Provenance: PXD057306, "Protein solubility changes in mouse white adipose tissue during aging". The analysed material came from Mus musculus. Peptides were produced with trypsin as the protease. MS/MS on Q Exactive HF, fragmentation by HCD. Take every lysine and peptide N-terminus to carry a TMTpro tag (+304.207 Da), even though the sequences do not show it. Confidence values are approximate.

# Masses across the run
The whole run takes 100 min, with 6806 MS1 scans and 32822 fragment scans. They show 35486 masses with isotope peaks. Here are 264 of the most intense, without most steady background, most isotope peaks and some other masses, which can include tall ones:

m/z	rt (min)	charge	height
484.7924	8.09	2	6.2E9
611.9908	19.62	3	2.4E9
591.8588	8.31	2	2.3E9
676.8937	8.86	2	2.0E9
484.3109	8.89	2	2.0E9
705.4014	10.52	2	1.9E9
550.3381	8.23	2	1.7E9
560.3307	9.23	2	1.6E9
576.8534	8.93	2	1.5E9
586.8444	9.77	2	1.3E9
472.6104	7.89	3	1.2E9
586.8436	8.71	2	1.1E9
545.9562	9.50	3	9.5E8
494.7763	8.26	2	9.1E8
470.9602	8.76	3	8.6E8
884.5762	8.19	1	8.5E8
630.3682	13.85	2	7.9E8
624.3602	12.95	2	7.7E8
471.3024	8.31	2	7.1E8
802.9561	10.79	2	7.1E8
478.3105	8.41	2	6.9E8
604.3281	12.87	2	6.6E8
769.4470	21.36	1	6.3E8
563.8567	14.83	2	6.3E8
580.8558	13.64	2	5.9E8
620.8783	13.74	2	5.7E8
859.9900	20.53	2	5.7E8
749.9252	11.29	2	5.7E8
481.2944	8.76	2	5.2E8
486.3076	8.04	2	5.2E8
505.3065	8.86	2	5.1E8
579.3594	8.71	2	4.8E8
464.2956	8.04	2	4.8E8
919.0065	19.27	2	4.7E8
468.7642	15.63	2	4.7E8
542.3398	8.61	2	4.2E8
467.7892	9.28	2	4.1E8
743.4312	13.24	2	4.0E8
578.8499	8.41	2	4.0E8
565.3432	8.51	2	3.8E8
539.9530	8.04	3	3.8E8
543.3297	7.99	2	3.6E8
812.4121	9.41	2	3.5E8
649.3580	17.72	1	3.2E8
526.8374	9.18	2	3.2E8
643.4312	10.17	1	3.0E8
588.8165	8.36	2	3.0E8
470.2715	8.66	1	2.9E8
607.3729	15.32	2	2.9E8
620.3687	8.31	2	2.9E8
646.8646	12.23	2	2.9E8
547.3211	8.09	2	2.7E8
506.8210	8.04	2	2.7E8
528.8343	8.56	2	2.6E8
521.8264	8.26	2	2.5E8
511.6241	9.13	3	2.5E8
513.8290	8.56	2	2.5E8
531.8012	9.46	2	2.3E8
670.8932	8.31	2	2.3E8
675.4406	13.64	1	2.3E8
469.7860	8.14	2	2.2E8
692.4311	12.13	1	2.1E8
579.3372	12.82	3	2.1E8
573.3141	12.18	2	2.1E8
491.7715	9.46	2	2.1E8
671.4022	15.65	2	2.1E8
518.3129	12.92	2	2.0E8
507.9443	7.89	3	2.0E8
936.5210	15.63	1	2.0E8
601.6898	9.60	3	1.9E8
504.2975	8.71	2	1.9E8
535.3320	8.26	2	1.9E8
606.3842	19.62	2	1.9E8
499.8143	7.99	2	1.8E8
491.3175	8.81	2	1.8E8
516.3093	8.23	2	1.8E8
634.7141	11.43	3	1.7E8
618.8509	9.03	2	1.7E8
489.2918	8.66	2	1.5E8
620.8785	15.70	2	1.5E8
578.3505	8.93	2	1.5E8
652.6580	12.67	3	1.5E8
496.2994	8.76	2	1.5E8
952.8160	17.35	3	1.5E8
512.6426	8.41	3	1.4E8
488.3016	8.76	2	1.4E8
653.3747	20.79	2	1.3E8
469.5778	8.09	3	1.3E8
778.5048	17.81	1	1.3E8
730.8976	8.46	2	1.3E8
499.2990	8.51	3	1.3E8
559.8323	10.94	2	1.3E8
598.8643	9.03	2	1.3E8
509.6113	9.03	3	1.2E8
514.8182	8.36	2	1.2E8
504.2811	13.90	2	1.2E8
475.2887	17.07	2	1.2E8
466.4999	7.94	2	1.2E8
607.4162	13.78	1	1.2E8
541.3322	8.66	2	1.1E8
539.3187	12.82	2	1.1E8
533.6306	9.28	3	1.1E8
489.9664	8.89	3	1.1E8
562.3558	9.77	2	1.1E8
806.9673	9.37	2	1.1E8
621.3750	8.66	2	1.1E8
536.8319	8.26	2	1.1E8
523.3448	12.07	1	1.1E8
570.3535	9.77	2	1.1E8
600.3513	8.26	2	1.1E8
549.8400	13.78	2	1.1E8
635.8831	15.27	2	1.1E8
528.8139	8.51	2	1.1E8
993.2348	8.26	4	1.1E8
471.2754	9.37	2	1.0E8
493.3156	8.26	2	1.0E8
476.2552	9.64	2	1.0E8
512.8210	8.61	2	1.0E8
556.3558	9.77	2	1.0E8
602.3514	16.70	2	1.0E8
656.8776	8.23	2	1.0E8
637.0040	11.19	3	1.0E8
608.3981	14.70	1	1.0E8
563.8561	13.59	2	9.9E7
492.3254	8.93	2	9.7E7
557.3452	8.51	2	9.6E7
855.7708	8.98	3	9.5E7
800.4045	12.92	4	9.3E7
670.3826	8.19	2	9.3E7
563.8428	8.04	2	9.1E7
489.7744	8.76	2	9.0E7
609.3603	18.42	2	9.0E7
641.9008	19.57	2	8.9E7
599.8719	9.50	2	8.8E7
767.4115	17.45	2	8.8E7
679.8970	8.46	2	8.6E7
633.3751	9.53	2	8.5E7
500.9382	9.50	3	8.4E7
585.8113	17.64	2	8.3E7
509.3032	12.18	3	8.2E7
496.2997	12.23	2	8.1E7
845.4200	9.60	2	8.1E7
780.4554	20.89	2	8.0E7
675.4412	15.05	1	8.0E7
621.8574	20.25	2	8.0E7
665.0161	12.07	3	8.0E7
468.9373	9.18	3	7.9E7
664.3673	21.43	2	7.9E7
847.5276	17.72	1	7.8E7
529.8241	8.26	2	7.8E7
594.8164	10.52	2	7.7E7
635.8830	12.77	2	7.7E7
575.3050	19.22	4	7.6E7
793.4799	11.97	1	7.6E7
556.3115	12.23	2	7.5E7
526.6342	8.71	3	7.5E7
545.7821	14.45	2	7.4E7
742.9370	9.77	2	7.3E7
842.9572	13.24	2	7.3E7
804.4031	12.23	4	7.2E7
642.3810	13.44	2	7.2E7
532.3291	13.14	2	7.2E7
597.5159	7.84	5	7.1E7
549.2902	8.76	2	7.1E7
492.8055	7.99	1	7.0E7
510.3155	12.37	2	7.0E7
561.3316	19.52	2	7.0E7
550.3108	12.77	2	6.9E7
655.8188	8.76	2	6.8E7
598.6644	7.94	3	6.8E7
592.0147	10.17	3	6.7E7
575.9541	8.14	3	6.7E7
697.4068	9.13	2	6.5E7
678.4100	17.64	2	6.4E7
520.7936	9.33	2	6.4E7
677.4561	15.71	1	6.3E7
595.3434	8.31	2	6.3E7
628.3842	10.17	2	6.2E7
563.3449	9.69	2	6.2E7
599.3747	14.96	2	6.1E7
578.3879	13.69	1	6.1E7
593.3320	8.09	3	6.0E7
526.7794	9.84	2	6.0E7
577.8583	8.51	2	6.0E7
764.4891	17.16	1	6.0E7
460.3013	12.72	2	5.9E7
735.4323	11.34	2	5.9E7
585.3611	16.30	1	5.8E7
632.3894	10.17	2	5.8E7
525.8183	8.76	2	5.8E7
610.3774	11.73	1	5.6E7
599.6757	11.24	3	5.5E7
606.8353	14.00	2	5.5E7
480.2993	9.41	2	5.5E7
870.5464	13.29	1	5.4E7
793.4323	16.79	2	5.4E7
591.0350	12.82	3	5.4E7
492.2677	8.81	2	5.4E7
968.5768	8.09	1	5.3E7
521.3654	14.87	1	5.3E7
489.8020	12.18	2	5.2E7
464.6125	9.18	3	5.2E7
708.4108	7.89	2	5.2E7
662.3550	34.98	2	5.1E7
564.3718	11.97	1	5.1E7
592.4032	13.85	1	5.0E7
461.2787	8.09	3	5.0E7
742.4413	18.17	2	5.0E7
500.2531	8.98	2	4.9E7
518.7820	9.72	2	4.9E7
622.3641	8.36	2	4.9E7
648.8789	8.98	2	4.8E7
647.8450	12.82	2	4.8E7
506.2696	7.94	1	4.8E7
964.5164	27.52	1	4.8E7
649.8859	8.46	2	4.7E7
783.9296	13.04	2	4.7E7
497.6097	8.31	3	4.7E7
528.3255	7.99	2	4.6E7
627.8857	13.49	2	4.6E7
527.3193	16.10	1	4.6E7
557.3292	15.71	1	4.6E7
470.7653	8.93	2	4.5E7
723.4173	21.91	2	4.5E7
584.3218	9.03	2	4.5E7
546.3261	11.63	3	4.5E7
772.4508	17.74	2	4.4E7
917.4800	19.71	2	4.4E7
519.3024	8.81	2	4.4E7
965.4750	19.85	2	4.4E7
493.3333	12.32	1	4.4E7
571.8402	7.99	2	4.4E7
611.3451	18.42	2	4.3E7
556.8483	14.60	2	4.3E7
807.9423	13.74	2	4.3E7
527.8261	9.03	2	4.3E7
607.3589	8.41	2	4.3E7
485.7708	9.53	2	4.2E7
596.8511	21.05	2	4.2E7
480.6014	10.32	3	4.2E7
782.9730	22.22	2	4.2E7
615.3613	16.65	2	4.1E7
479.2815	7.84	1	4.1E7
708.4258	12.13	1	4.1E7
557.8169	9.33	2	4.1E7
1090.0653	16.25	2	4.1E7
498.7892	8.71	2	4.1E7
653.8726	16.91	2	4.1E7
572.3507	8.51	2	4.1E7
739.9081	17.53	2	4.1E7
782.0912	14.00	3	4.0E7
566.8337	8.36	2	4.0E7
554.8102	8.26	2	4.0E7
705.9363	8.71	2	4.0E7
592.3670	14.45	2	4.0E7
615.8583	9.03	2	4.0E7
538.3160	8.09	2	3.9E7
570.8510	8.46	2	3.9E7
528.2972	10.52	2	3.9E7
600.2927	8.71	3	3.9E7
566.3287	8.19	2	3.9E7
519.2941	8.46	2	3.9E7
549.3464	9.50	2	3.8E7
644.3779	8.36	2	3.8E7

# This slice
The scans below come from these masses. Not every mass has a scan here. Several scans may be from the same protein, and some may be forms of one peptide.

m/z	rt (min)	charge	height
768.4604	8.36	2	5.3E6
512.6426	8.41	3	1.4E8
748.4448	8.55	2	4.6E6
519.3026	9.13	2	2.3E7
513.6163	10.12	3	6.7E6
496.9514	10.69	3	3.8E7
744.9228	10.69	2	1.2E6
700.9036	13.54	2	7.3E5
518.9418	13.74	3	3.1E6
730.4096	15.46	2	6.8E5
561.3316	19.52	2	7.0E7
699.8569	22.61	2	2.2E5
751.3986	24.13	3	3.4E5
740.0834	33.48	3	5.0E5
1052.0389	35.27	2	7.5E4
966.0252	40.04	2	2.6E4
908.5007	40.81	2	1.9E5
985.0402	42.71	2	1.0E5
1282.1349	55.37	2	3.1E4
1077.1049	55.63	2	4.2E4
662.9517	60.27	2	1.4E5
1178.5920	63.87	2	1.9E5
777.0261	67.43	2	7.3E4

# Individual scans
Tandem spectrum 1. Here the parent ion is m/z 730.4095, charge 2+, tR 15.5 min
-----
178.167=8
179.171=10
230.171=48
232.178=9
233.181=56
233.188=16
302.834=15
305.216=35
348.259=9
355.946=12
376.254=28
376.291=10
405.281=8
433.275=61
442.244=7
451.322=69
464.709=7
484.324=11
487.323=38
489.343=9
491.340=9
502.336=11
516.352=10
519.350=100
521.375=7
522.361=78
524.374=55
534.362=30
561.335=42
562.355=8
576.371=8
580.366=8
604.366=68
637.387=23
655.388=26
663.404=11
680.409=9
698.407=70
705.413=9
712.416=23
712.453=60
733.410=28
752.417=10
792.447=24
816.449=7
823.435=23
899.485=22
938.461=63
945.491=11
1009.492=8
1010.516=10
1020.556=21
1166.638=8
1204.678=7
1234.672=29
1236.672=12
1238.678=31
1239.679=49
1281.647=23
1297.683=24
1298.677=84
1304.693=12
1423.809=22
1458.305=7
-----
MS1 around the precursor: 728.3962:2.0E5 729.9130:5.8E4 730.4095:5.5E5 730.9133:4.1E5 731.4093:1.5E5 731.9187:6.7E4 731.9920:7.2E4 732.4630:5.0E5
Ions assigned:
* 522.361 = y2
* 451.322 = y1
* 938.461 = b5
* 433.275 = b1
* 561.335 = b2
* 305.216 = intact tag
* 637.387 = y3
* 823.435 = b4
* 899.485 = y5
* 752.417 = y4
* 1010.516 = y6-NH3
* 680.409 = a3
* 1009.492 = b6
* 405.281 = a1
Proposed sequence: QQFDDAK
Reliability: confident

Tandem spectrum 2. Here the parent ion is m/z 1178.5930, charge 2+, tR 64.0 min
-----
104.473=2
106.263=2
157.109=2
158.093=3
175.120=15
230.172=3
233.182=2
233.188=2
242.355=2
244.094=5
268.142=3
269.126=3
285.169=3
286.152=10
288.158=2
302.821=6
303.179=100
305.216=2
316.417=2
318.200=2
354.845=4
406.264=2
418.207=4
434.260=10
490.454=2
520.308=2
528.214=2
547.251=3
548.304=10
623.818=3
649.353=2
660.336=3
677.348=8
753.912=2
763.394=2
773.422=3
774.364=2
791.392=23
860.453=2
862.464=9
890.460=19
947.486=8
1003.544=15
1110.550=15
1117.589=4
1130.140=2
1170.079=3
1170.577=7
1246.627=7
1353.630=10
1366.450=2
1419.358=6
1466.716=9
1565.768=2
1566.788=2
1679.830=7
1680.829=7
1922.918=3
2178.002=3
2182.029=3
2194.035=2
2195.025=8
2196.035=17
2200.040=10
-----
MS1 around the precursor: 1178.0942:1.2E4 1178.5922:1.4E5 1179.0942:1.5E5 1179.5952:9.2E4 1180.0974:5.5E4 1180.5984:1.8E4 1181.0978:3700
Ions assigned:
* 303.179 = y2
* 791.392 = b4
* 890.460 = b5
* 175.120 = y1
* 1110.550 = y9
* 1003.544 = b6
* 286.152 = y2-NH3
* 434.260 = b1
* 548.304 = b2
* 1353.630 = y11
* 862.464 = a5
* 1466.716 = y12
* 677.348 = b3
* 947.486 = y8
* 1680.829 = y14 13C
* 1170.577 = prec-NH3++ 13C
* 1246.627 = b8
* 1679.830 = y14
* 244.094 = NE internal
* 1117.589 = b7
* 418.207 = y3
* 1170.079 = prec-NH3++
* 660.336 = y5
* 1922.918 = y16
* 773.422 = y6
* 285.169 = y2-H2O
* 158.093 = y1-NH3
* 547.251 = y4
* 406.264 = a1
* 860.453 = y7
* 305.216 = intact tag
* 157.109 = y1-H2O
* 288.158 = SSI internal
* 774.364 = b4-NH3
* 763.394 = a4
* 649.353 = a3
* 520.308 = a2
Proposed sequence: ENENVINEYSSILEDQR
Reliability: confident

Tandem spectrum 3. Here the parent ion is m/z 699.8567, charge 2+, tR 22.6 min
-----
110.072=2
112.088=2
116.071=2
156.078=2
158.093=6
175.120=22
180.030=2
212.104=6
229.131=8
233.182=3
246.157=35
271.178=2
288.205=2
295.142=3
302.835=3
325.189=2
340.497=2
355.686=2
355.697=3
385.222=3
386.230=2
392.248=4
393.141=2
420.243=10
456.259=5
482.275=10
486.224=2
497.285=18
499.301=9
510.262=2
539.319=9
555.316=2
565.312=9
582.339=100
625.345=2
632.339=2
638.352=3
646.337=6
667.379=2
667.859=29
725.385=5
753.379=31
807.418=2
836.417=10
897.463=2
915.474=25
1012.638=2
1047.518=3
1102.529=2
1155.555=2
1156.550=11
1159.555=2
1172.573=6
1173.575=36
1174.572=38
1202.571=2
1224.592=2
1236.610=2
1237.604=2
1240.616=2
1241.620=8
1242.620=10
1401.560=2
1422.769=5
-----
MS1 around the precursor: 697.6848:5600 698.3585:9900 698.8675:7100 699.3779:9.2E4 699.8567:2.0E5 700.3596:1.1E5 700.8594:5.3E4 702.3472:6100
Ions assigned:
* 582.339 = y5-CH4SO
* 753.379 = b4
* 667.859 = prec-CH4SO++
* 915.474 = y8-CH4SO
* 175.120 = y1
* 482.275 = y4-NH3
* 836.417 = b5-CH4SO
* 420.243 = b1
* 499.301 = y4
* 539.319 = a2
* 158.093 = y1-NH3
* 646.337 = y5
* 725.385 = a4
* 392.248 = a1
* 1047.518 = b7-CH4SO
* 638.352 = b3
* 385.222 = y3-NH3
* 271.178 = y2-NH3
* 288.205 = y2
* 325.189 = PNL internal
* 1224.592 = b8
* 112.088 = R-NH3 immonium
Proposed sequence: DFADM[Oxidation]PNLR
Reliability: confident

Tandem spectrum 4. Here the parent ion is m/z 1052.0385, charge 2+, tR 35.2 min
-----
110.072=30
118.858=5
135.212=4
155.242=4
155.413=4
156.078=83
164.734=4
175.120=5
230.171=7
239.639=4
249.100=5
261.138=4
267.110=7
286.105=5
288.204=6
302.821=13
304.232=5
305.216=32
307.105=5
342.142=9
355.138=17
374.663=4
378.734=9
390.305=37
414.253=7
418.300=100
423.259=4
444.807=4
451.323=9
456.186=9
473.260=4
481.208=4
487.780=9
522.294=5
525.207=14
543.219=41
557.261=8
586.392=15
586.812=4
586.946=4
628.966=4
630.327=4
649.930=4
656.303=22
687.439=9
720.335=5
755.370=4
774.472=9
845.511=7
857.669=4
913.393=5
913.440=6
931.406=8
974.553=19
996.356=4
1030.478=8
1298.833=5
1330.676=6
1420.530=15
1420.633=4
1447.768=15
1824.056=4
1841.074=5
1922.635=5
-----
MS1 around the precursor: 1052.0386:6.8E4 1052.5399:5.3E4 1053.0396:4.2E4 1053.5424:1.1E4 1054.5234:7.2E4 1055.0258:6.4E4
Ions assigned:
* 418.300 = b1
* 156.078 = y1
* 543.219 = y5
* 390.305 = a1
* 305.216 = intact tag
* 110.072 = H immonium
* 656.303 = y6
* 974.553 = b7
* 586.392 = b3
* 1447.768 = b12
* 525.207 = y5-H2O
* 774.472 = b5
* 456.186 = y4
* 342.142 = y3
* 687.439 = b4
* 557.261 = PATSAE internal
* 845.511 = b6
* 267.110 = y2-H2O
* 913.440 = y9
* 755.370 = y7
Proposed sequence: LPATSAESESAVISNGEH
Reliability: confident

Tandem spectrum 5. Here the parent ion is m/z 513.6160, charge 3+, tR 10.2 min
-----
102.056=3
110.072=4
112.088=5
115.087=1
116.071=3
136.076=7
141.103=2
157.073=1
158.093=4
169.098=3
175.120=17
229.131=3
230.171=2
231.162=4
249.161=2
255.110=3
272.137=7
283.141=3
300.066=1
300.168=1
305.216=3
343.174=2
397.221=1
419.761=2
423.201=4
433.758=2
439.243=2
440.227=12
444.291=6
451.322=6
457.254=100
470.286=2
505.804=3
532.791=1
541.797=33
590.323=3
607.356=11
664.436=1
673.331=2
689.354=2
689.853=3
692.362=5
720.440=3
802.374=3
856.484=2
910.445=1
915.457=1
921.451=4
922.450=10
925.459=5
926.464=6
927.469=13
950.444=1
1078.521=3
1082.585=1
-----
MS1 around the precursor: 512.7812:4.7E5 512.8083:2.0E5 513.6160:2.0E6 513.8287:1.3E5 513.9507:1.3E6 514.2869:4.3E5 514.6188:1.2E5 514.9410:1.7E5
Ions assigned:
* 457.254 = y4
* 541.797 = b6++
* 175.120 = y1
* 440.227 = y4-NH3
* 607.356 = b2-NH3
* 136.076 = Y immonium
* 272.137 = y2-NH3
* 112.088 = R-NH3 immonium
* 158.093 = y1-NH3
* 231.162 = b1++
* 169.098 = PA internal
* 1078.521 = y9
* 283.141 = PAN internal
* 229.131 = y4++
* 720.440 = b3-NH3
* 590.323 = b7++
* 802.374 = y7
* 102.056 = E immonium
* 305.216 = intact tag
* 439.243 = y4-H2O
* 433.758 = b4++
* 673.331 = y6
* 343.174 = y3-NH3
* 141.103 = PA-CO internal
* 915.457 = y8
* 532.791 = b6-H2O++
* 1082.585 = b6
Proposed sequence: RYIETDPANR
Reliability: confident

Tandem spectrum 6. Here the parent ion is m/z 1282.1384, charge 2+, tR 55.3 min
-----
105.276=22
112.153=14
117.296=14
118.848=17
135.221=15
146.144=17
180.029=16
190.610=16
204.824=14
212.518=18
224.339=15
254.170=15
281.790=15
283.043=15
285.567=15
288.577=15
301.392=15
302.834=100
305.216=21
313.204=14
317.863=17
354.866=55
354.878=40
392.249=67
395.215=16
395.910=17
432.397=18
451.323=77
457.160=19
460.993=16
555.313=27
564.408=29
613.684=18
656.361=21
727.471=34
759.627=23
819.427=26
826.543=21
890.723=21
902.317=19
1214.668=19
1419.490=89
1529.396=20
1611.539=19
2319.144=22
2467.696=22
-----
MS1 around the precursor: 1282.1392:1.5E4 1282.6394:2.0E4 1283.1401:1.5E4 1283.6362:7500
Ions assigned:
* 451.323 = y1
* 392.249 = b1
* 727.471 = y3
* 564.408 = y2
* 555.313 = b2
* 819.427 = b4
* 826.543 = y4
* 305.216 = intact tag
* 656.361 = b3
* 457.160 = DPED internal
Proposed sequence: SYTYMESDPEDDVYLK
Reliability: confident

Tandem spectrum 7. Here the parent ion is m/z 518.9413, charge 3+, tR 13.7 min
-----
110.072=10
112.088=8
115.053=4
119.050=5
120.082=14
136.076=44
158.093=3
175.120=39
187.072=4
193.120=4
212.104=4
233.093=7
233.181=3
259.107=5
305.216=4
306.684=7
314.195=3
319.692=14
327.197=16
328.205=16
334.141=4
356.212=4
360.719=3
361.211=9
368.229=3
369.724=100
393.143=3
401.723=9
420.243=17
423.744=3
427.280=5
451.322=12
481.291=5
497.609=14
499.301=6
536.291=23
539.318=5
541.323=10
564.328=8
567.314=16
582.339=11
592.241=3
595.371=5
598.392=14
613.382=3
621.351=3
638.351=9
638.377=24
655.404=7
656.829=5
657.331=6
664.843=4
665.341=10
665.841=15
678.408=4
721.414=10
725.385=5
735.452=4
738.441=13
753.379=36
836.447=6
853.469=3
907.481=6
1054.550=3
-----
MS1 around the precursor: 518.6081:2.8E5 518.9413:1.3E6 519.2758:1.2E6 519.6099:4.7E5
Relative to scan 3, this peptide measures about 156.10 Da heavier. The peaks in common include scan 3's b1, b3, b4 and y1. Shifted by that mass: that scan's y4 to 655.404 (y5 here).
Ions assigned:
* 369.724 = y6-CH4SO++
* 175.120 = y1
* 753.379 = b4
* 638.377 = y5-NH3
* 420.243 = b1
* 567.314 = b2
* 328.205 = y5++
* 120.082 = F immonium
* 319.692 = y5-NH3++
* 497.609 = prec-CH4SO+++
* 738.441 = y6-CH4SO
* 541.323 = y4-NH3
* 401.723 = y6++
* 638.351 = b3
* 112.088 = R-NH3 immonium
* 655.404 = y5
* 539.318 = a2
* 427.280 = y3-NH3
* 481.291 = PNLR internal
* 725.385 = a4
* 305.216 = intact tag
* 334.141 = FAD internal
* 853.469 = y7-CH4SO
* 314.195 = y2-NH3
* 158.093 = y1-NH3
Proposed sequence: DFADM[Oxidation]PNLRR
Reliability: confident

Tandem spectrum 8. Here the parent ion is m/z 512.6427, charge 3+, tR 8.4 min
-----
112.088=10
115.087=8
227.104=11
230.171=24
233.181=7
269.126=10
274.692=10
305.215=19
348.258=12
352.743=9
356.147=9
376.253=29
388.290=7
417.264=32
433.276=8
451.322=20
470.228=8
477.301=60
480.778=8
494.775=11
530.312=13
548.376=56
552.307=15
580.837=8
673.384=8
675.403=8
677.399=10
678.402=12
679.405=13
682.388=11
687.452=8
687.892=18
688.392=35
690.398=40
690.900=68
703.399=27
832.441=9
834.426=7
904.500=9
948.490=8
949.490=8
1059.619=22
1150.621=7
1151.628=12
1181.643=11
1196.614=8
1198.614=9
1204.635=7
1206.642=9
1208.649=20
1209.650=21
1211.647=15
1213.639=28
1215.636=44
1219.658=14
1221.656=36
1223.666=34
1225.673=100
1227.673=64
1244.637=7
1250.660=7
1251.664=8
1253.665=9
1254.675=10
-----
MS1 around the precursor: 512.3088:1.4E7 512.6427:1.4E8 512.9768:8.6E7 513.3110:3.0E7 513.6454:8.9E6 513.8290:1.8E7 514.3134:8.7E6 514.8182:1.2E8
Ions assigned:
* 477.301 = b2
* 548.376 = y2
* 417.264 = y4++
* 376.253 = b1
* 703.399 = b4
* 1059.619 = y6
* 451.322 = y1
* 305.215 = intact tag
* 530.312 = y6++
* 348.258 = a1
* 494.775 = b6++
* 112.088 = R-NH3 immonium
* 274.692 = y2++
* 352.743 = y3++
* 356.147 = PEE internal
* 832.441 = b5
* 675.403 = a4
* 580.837 = y7++
* 687.452 = y3-NH3
Proposed sequence: ATPEERPK
Reliability: confident

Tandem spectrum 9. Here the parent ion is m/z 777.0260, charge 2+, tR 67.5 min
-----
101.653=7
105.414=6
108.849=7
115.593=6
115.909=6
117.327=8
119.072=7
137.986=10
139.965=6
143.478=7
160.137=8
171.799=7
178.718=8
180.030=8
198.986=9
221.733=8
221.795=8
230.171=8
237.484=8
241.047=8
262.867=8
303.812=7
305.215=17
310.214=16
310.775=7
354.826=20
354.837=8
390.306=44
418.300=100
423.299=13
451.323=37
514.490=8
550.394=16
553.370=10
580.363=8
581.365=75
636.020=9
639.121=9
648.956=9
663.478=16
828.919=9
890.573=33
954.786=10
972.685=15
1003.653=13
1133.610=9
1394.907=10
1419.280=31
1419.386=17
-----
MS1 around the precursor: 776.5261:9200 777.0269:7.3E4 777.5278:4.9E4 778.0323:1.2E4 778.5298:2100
Ions assigned:
* 418.300 = b1
* 581.365 = b2
* 390.306 = a1
* 451.323 = y1
* 890.573 = b5
* 305.215 = intact tag
* 310.214 = PVL internal
* 663.478 = y3
* 550.394 = y2
* 972.685 = y6
* 1003.653 = b6
* 423.299 = PVLL internal
* 553.370 = a2
Proposed sequence: LYPVLLVK
Reliability: confident

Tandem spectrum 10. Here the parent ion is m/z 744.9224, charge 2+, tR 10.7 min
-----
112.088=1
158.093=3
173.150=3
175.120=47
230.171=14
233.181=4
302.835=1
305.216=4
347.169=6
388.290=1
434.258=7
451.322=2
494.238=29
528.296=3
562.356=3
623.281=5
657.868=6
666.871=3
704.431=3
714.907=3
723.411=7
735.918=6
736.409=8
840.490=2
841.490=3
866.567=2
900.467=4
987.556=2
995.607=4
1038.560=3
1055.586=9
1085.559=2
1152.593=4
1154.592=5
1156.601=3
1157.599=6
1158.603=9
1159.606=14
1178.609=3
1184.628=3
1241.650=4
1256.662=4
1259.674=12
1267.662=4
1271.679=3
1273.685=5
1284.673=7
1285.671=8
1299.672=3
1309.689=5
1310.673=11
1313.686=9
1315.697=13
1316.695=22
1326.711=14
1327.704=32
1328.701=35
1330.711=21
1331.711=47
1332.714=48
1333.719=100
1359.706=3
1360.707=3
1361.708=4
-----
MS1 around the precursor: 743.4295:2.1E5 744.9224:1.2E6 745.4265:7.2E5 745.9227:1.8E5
Ions assigned:
* 175.120 = y1
* 494.238 = y4
* 1055.586 = y6
* 736.409 = prec-NH3++
* 434.258 = b1
* 347.169 = y3
* 735.918 = prec-H2O++
* 657.868 = b6++
* 623.281 = y5
* 305.216 = intact tag
* 995.607 = b3
* 158.093 = y1-NH3
* 528.296 = y6++
* 1038.560 = y6-NH3
* 866.567 = b2
* 112.088 = R-NH3 immonium
Proposed sequence: EKEFGDR
Reliability: confident

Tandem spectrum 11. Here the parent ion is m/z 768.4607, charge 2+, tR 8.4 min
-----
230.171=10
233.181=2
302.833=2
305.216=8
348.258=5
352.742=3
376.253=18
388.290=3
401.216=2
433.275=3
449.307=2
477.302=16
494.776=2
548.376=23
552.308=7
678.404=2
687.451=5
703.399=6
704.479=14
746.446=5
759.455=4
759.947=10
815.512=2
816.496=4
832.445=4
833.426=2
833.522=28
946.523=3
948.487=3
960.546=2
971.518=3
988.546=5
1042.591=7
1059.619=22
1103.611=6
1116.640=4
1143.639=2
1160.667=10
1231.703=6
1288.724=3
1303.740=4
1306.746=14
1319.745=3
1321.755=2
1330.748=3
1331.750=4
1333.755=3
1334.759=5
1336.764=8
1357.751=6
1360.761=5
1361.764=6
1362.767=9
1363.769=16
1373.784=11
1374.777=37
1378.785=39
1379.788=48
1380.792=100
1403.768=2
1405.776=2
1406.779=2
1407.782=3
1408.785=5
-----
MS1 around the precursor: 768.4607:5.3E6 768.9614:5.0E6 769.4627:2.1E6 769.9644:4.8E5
Same neutral mass as scan 8, at another charge and at about the same time. The peaks in common include scan 8's b1, b2, b4, b5, b6++, y2 and y6.
Ions assigned:
* 833.522 = y4
* 548.376 = y2
* 1059.619 = y6
* 376.253 = b1
* 477.302 = b2
* 704.479 = y3
* 759.947 = prec-NH3++
* 1160.667 = y7
* 305.216 = intact tag
* 1042.591 = y6-NH3
* 703.399 = b4
* 348.258 = a1
* 988.546 = b6
* 687.451 = y3-NH3
* 759.455 = prec-H2O++
* 832.445 = b5
* 816.496 = y4-NH3
* 971.518 = b6-NH3
* 960.546 = a6
* 449.307 = a2
* 494.776 = b6++
* 815.512 = y4-H2O
* 1143.639 = y7-NH3
Proposed sequence: ATPEERPK
Reliability: confident

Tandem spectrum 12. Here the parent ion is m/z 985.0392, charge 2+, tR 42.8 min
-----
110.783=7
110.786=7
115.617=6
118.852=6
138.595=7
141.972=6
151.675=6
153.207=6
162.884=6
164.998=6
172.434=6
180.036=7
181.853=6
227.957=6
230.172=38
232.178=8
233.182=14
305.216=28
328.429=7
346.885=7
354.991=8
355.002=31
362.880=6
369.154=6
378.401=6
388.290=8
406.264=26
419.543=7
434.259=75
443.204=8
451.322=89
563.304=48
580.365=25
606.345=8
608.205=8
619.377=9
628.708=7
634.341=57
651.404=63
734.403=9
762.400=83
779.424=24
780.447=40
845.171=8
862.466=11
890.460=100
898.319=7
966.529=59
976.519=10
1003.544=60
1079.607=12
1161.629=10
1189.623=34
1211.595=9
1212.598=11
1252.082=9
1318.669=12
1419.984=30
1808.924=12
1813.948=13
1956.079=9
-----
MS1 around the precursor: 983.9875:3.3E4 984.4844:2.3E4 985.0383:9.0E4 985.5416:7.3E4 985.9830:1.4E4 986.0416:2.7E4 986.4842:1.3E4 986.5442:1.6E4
Ions assigned:
* 890.460 = b5
* 451.322 = y1
* 762.400 = b4
* 434.259 = b1
* 651.404 = y3
* 1003.544 = b6
* 966.529 = y5
* 634.341 = b3
* 563.304 = b2
* 780.447 = y4
* 1189.623 = b7
* 305.216 = intact tag
* 406.264 = a1
* 580.365 = y2
* 1318.669 = b8
* 1079.607 = y6
* 862.466 = a5
* 976.519 = prec-NH3++
* 1161.629 = a7
* 734.403 = a4
* 606.345 = a3
Proposed sequence: EEAQQLWEAEK
Reliability: confident

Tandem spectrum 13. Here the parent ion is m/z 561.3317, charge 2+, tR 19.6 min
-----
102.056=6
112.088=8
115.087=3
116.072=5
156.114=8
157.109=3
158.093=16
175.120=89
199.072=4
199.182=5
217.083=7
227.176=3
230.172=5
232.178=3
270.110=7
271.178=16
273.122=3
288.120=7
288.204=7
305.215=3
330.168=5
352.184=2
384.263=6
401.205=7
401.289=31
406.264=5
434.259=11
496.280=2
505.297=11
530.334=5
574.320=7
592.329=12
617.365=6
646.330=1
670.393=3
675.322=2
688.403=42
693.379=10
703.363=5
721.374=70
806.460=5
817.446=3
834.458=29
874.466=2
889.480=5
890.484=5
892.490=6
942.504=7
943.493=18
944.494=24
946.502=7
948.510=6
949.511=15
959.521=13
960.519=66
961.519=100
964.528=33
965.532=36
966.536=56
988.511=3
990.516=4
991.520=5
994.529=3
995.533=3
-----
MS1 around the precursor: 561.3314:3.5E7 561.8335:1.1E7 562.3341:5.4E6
Ions assigned:
* 175.120 = y1
* 721.374 = b4
* 688.403 = y6
* 401.289 = y3
* 834.458 = b5
* 271.178 = y2-NH3
* 158.093 = y1-NH3
* 592.329 = b3
* 434.259 = b1
* 505.297 = b2
* 693.379 = a4
* 112.088 = R-NH3 immonium
* 270.110 = ASE-H2O internal
* 288.120 = ASE internal
* 574.320 = b3-H2O
* 401.205 = ASEL internal
* 288.204 = y2
* 217.083 = SE internal
* 384.263 = y3-NH3
* 102.056 = E immonium
* 617.365 = y5
* 199.182 = LL-CO internal
* 703.363 = b4-H2O
* 530.334 = y4
* 806.460 = a5
* 406.264 = a1
* 330.168 = SEL internal
* 199.072 = SE-H2O internal
* 227.176 = LL internal
* 157.109 = y1-H2O
* 670.393 = y6-H2O
* 305.215 = intact tag
Proposed sequence: EASELLR
Reliability: fairly confident

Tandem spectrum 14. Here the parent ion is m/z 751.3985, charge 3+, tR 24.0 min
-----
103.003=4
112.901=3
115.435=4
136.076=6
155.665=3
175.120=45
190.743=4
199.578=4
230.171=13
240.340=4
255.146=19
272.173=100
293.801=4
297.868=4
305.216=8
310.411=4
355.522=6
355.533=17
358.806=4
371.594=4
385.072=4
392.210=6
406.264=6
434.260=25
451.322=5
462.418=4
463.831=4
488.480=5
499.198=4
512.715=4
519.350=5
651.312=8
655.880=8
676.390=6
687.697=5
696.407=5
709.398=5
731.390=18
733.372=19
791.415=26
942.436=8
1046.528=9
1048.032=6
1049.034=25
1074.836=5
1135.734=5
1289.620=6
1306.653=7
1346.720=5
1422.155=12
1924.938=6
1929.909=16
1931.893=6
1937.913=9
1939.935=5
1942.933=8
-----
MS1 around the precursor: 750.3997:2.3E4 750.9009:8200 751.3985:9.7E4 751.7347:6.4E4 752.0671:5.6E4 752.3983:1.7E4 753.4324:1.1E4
Ions assigned:
* 272.173 = y2
* 175.120 = y1
* 791.415 = b4
* 434.260 = b1
* 255.146 = y2-NH3
* 731.390 = y9++
* 655.880 = b6++
* 305.216 = intact tag
* 942.436 = y7
* 651.312 = y5
* 136.076 = Y immonium
* 676.390 = b3
* 406.264 = a1
* 519.350 = a2
Proposed sequence: ELEDSKYQYSEPR
Reliability: confident

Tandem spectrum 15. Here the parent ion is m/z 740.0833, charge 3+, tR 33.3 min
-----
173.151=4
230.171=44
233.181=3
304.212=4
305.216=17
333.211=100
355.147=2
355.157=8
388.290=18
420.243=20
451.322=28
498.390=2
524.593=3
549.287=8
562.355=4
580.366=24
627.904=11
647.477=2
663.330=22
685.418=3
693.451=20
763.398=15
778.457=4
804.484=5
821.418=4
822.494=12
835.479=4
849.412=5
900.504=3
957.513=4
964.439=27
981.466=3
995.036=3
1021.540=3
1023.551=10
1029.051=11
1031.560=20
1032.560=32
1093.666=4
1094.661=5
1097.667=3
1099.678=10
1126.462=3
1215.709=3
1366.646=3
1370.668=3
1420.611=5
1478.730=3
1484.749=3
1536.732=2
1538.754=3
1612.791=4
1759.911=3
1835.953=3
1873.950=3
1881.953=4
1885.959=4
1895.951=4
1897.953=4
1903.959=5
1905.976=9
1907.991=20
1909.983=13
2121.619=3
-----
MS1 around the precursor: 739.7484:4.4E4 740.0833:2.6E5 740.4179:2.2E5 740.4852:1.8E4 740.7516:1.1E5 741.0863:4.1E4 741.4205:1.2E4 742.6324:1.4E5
Ions assigned:
* 451.322 = y1
* 964.439 = b5
* 580.366 = y2
* 663.330 = b3
* 693.451 = y3
* 420.243 = b1
* 305.216 = intact tag
* 763.398 = b7++
* 822.494 = y4
* 627.904 = y5++
* 549.287 = b2
* 804.484 = y4-H2O
* 849.412 = b4
* 562.355 = y2-H2O
* 821.418 = a4
* 778.457 = y7++
* 835.479 = y8++
* 685.418 = y6++
Proposed sequence: DENWDKEIEK
Reliability: confident

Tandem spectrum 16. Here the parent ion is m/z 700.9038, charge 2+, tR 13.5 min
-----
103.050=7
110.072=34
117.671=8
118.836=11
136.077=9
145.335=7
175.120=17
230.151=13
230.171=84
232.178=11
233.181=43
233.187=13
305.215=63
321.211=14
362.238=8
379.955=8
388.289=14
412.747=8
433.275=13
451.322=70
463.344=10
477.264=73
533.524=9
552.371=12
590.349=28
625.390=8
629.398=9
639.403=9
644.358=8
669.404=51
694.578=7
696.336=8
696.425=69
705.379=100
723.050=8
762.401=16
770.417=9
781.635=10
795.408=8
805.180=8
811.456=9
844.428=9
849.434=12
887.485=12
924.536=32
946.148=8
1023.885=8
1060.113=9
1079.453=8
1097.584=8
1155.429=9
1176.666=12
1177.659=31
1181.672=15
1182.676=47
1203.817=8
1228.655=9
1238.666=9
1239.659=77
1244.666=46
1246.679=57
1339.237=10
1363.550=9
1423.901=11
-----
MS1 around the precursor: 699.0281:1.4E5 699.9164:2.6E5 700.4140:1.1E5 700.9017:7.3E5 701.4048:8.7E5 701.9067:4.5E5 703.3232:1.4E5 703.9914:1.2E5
Ions assigned:
* 705.379 = b4
* 477.264 = b2
* 451.322 = y1
* 696.425 = y4
* 305.215 = intact tag
* 924.536 = y6
* 590.349 = b3
* 762.401 = b5
* 849.434 = b6
* 552.371 = y2
* 639.403 = y3
* 811.456 = y5
* 362.238 = b1
Proposed sequence: GDLDGSTK
Reliability: confident

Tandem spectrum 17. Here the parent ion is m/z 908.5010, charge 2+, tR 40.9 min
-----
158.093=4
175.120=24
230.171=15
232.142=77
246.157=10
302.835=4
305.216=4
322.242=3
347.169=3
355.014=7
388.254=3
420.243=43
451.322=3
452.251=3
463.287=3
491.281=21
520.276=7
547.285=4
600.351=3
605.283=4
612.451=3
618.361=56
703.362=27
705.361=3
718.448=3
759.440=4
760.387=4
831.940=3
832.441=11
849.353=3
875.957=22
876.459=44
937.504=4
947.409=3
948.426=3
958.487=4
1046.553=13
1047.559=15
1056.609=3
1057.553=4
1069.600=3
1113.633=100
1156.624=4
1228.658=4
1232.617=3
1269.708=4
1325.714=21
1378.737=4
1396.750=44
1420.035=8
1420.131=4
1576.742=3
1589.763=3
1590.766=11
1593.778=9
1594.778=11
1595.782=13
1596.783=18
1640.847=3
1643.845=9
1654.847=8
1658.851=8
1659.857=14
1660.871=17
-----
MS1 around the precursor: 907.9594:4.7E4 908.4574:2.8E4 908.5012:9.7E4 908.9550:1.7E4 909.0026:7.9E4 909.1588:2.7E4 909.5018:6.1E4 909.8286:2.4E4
Ions assigned:
* 1113.633 = y11
* 232.142 = y2
* 1396.750 = y14
* 420.243 = b1
* 703.362 = b4
* 175.120 = y1
* 1325.714 = y13
* 491.281 = b2
* 305.216 = intact tag
* 759.440 = y7
* 760.387 = b5
* 1269.708 = b10
* 158.093 = y1-NH3
* 1228.658 = y12
* 1156.624 = b9
* 547.285 = y5
* 958.487 = b7
* 1378.737 = y14-H2O
* 1057.553 = b8
* 463.287 = a2
* 1056.609 = y10
* 347.169 = y3
Proposed sequence: DAPDGPTVVLTVDGR
Reliability: confident

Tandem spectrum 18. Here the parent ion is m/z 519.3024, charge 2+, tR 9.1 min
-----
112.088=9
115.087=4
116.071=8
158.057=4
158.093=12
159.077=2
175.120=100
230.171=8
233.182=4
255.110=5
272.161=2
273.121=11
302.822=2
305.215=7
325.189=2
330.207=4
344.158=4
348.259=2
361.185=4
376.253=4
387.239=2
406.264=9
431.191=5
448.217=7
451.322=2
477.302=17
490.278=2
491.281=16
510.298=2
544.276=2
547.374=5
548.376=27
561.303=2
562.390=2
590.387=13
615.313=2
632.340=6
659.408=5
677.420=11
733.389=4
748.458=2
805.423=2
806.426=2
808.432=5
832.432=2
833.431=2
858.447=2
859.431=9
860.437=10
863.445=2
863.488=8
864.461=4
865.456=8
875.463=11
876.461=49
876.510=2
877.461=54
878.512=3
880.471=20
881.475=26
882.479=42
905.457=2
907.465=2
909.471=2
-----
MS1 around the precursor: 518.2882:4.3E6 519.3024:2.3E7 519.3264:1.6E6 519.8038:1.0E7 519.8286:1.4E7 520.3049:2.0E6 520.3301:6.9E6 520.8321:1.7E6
Ions assigned:
* 175.120 = y1
* 477.302 = b2
* 590.387 = b3
* 158.093 = y1-NH3
* 273.121 = y2-NH3
* 677.420 = b4
* 406.264 = b1
* 112.088 = R-NH3 immonium
* 863.488 = b6
* 305.215 = intact tag
* 448.217 = y4
* 632.340 = y6
* 431.191 = y4-NH3
* 659.408 = b4-H2O
* 344.158 = y3-NH3
* 361.185 = y3
* 544.276 = y5-NH3
* 510.298 = prec-H2O++
* 272.161 = ALS internal
* 748.458 = b5
* 615.313 = y6-NH3
* 561.303 = y5
* 562.390 = a3
Proposed sequence: TALSADR
Reliability: confident

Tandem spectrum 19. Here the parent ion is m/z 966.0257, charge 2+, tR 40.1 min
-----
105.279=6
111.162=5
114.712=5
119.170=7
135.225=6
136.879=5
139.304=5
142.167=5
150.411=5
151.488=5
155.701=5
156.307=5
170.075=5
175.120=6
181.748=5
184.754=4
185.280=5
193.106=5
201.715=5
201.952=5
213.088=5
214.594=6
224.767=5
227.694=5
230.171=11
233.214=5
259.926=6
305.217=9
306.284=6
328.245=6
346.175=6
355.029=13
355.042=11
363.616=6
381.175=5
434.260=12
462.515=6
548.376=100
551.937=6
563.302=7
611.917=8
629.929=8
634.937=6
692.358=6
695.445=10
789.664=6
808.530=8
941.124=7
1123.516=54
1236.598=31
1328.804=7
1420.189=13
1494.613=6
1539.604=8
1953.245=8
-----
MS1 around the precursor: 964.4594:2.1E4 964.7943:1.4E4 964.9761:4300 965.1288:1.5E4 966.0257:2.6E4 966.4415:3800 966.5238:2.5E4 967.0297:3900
Ions assigned:
* 548.376 = y2
* 1123.516 = b8
* 1236.598 = b9
* 434.260 = b1
* 695.445 = y3
* 305.217 = intact tag
* 808.530 = y4
* 563.302 = b2
Proposed sequence: EEGETSADLFPK
Reliability: fairly confident

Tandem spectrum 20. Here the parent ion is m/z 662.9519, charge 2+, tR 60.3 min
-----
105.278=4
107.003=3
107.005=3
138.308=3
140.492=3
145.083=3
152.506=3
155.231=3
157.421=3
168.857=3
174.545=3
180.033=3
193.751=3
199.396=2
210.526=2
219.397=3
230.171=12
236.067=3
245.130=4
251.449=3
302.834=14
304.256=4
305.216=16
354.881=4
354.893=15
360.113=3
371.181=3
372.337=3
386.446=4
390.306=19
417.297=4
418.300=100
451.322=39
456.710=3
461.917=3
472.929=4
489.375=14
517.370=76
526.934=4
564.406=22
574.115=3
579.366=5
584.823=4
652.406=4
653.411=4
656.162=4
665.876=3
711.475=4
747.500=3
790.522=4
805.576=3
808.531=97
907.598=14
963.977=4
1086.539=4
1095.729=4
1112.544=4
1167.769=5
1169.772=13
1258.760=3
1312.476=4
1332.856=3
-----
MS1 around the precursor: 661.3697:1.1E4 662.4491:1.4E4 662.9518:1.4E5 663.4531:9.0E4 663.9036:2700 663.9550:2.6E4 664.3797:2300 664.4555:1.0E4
Ions assigned: none
Proposed sequence: no reliable match

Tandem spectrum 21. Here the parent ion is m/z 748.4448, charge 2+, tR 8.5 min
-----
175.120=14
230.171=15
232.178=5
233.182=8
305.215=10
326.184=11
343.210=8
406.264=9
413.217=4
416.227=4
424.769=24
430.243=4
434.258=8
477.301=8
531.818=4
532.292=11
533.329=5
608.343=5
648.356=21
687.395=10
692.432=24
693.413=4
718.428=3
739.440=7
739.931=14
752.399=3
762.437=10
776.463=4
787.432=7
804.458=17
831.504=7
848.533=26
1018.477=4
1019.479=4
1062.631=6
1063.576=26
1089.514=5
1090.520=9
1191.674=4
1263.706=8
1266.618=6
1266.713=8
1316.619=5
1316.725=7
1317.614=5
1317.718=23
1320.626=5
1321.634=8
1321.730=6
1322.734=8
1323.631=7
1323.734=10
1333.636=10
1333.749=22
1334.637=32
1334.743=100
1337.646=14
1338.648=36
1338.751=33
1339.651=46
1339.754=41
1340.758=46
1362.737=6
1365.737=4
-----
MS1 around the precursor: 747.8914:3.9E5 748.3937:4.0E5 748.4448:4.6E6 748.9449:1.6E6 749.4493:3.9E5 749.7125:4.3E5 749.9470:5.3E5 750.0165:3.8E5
Ions assigned:
* 848.533 = y5
* 692.432 = y4
* 424.769 = y5++
* 648.356 = b3
* 804.458 = b4
* 739.931 = prec-NH3++
* 305.215 = intact tag
* 406.264 = a1
* 434.258 = b1
* 739.440 = prec-H2O++
* 787.432 = b4-NH3
* 831.504 = y5-NH3
* 1062.631 = y7
* 533.329 = b2
* 776.463 = a4
* 531.818 = y7++
Proposed sequence: EVDRPGSK
Reliability: fairly confident
Probably mixed in: TAMGSNQASPAR, charge 2, m/z 747.89; its peaks: y1 175.120, y3 343.210, y4 430.243, b2 477.301, b3 608.343, b5 752.399, y10 1018.477, y11 1089.514

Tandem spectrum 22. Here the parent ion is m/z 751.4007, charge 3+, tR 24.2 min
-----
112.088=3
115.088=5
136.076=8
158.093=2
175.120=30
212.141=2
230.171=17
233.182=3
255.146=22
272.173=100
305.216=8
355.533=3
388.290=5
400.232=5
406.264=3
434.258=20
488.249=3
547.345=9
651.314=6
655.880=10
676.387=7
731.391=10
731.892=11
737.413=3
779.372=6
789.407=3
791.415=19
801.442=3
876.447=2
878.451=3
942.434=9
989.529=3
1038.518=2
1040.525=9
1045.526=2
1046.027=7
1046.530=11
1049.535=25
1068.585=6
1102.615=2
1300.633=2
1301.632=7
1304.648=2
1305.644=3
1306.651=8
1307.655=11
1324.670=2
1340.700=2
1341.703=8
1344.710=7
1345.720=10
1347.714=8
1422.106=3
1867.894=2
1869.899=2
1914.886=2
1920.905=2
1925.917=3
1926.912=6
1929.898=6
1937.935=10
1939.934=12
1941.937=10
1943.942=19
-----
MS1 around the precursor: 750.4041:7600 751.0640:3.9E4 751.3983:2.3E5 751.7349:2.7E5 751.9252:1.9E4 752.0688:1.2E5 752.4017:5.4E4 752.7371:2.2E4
The same precursor as scan 14 and at about the same time. Shared peaks include scan 14's b3, b4, b6++, y1, y2, y5, y7 and y9++.
Ions assigned:
* 272.173 = y2
* 175.120 = y1
* 255.146 = y2-NH3
* 434.258 = b1
* 791.415 = b4
* 731.892 = y9++ 13C
* 655.880 = b6++
* 731.391 = y9++
* 942.434 = y7
* 547.345 = b2
* 305.216 = intact tag
* 136.076 = Y immonium
* 676.387 = b3
* 651.314 = y5
* 779.372 = y6
* 737.413 = b7++
* 406.264 = a1
* 488.249 = y4
* 112.088 = R-NH3 immonium
* 878.451 = b5
* 801.442 = b8++
* 158.093 = y1-NH3
Proposed sequence: ELEDSKYQYSEPR
Reliability: confident

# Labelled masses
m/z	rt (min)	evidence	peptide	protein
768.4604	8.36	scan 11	ATPEERPK	G6pdx (or a close relative)
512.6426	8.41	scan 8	ATPEERPK	G6pdx (or a close relative)
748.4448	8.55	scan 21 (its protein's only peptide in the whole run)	EVDRPGSK	Rpl3 (rests on one peptide)
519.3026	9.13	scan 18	TALSADR	Myo1c (or a close relative)
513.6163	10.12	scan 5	RYIETDPANR	Gsn
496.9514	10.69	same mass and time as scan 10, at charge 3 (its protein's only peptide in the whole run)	EKEFGDR	Prxl2a (rests on one peptide)
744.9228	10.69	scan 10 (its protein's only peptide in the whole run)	EKEFGDR	Prxl2a (rests on one peptide)
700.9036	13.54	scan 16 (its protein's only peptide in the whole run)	GDLDGSTK	Fbln2 (rests on one peptide)
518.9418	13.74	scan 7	DFADM[Oxidation]PNLRR	Ogn
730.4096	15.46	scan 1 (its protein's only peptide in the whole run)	QQFDDAK	Phip (rests on one peptide)
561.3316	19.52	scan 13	EASELLR	Myo1c
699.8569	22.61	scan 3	DFADM[Oxidation]PNLR	Ogn
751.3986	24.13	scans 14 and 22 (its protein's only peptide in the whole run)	ELEDSKYQYSEPR	Ampd3 (rests on one peptide)
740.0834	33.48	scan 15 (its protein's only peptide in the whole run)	DENWDKEIEK	Syap1 (rests on one peptide)
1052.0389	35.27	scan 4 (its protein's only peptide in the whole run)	LPATSAESESAVISNGEH	Hmgcs1 (rests on one peptide)
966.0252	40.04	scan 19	EEGETSADLFPK	Akap9
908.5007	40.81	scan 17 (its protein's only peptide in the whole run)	DAPDGPTVVLTVDGR	F12 (rests on one peptide)
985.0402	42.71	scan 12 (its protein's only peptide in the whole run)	EEAQQLWEAEK	Ptk2b (rests on one peptide)
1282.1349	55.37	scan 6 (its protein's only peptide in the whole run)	SYTYMESDPEDDVYLK	Mrpl1 (rests on one peptide)
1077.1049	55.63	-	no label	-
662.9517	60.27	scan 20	no label	-
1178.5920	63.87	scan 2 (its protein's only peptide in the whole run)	ENENVINEYSSILEDQR	Fgb (rests on one peptide)
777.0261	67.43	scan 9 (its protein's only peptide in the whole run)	LYPVLLVK	Mrpl55 (rests on one peptide)

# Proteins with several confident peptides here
- Scans 3 and 7: 2 peptides of Mimecan (Ogn, Q62000). These scans cover residues 138-147 of its 298 residues.
- Scans 13 and 18: 2 peptides of Unconventional myosin-Ic (Myo1c, Q9WTI7). These scans cover residues 842-848 and 1006-1012 of its 1063 residues. 1 of the peptides could also come from a close relative.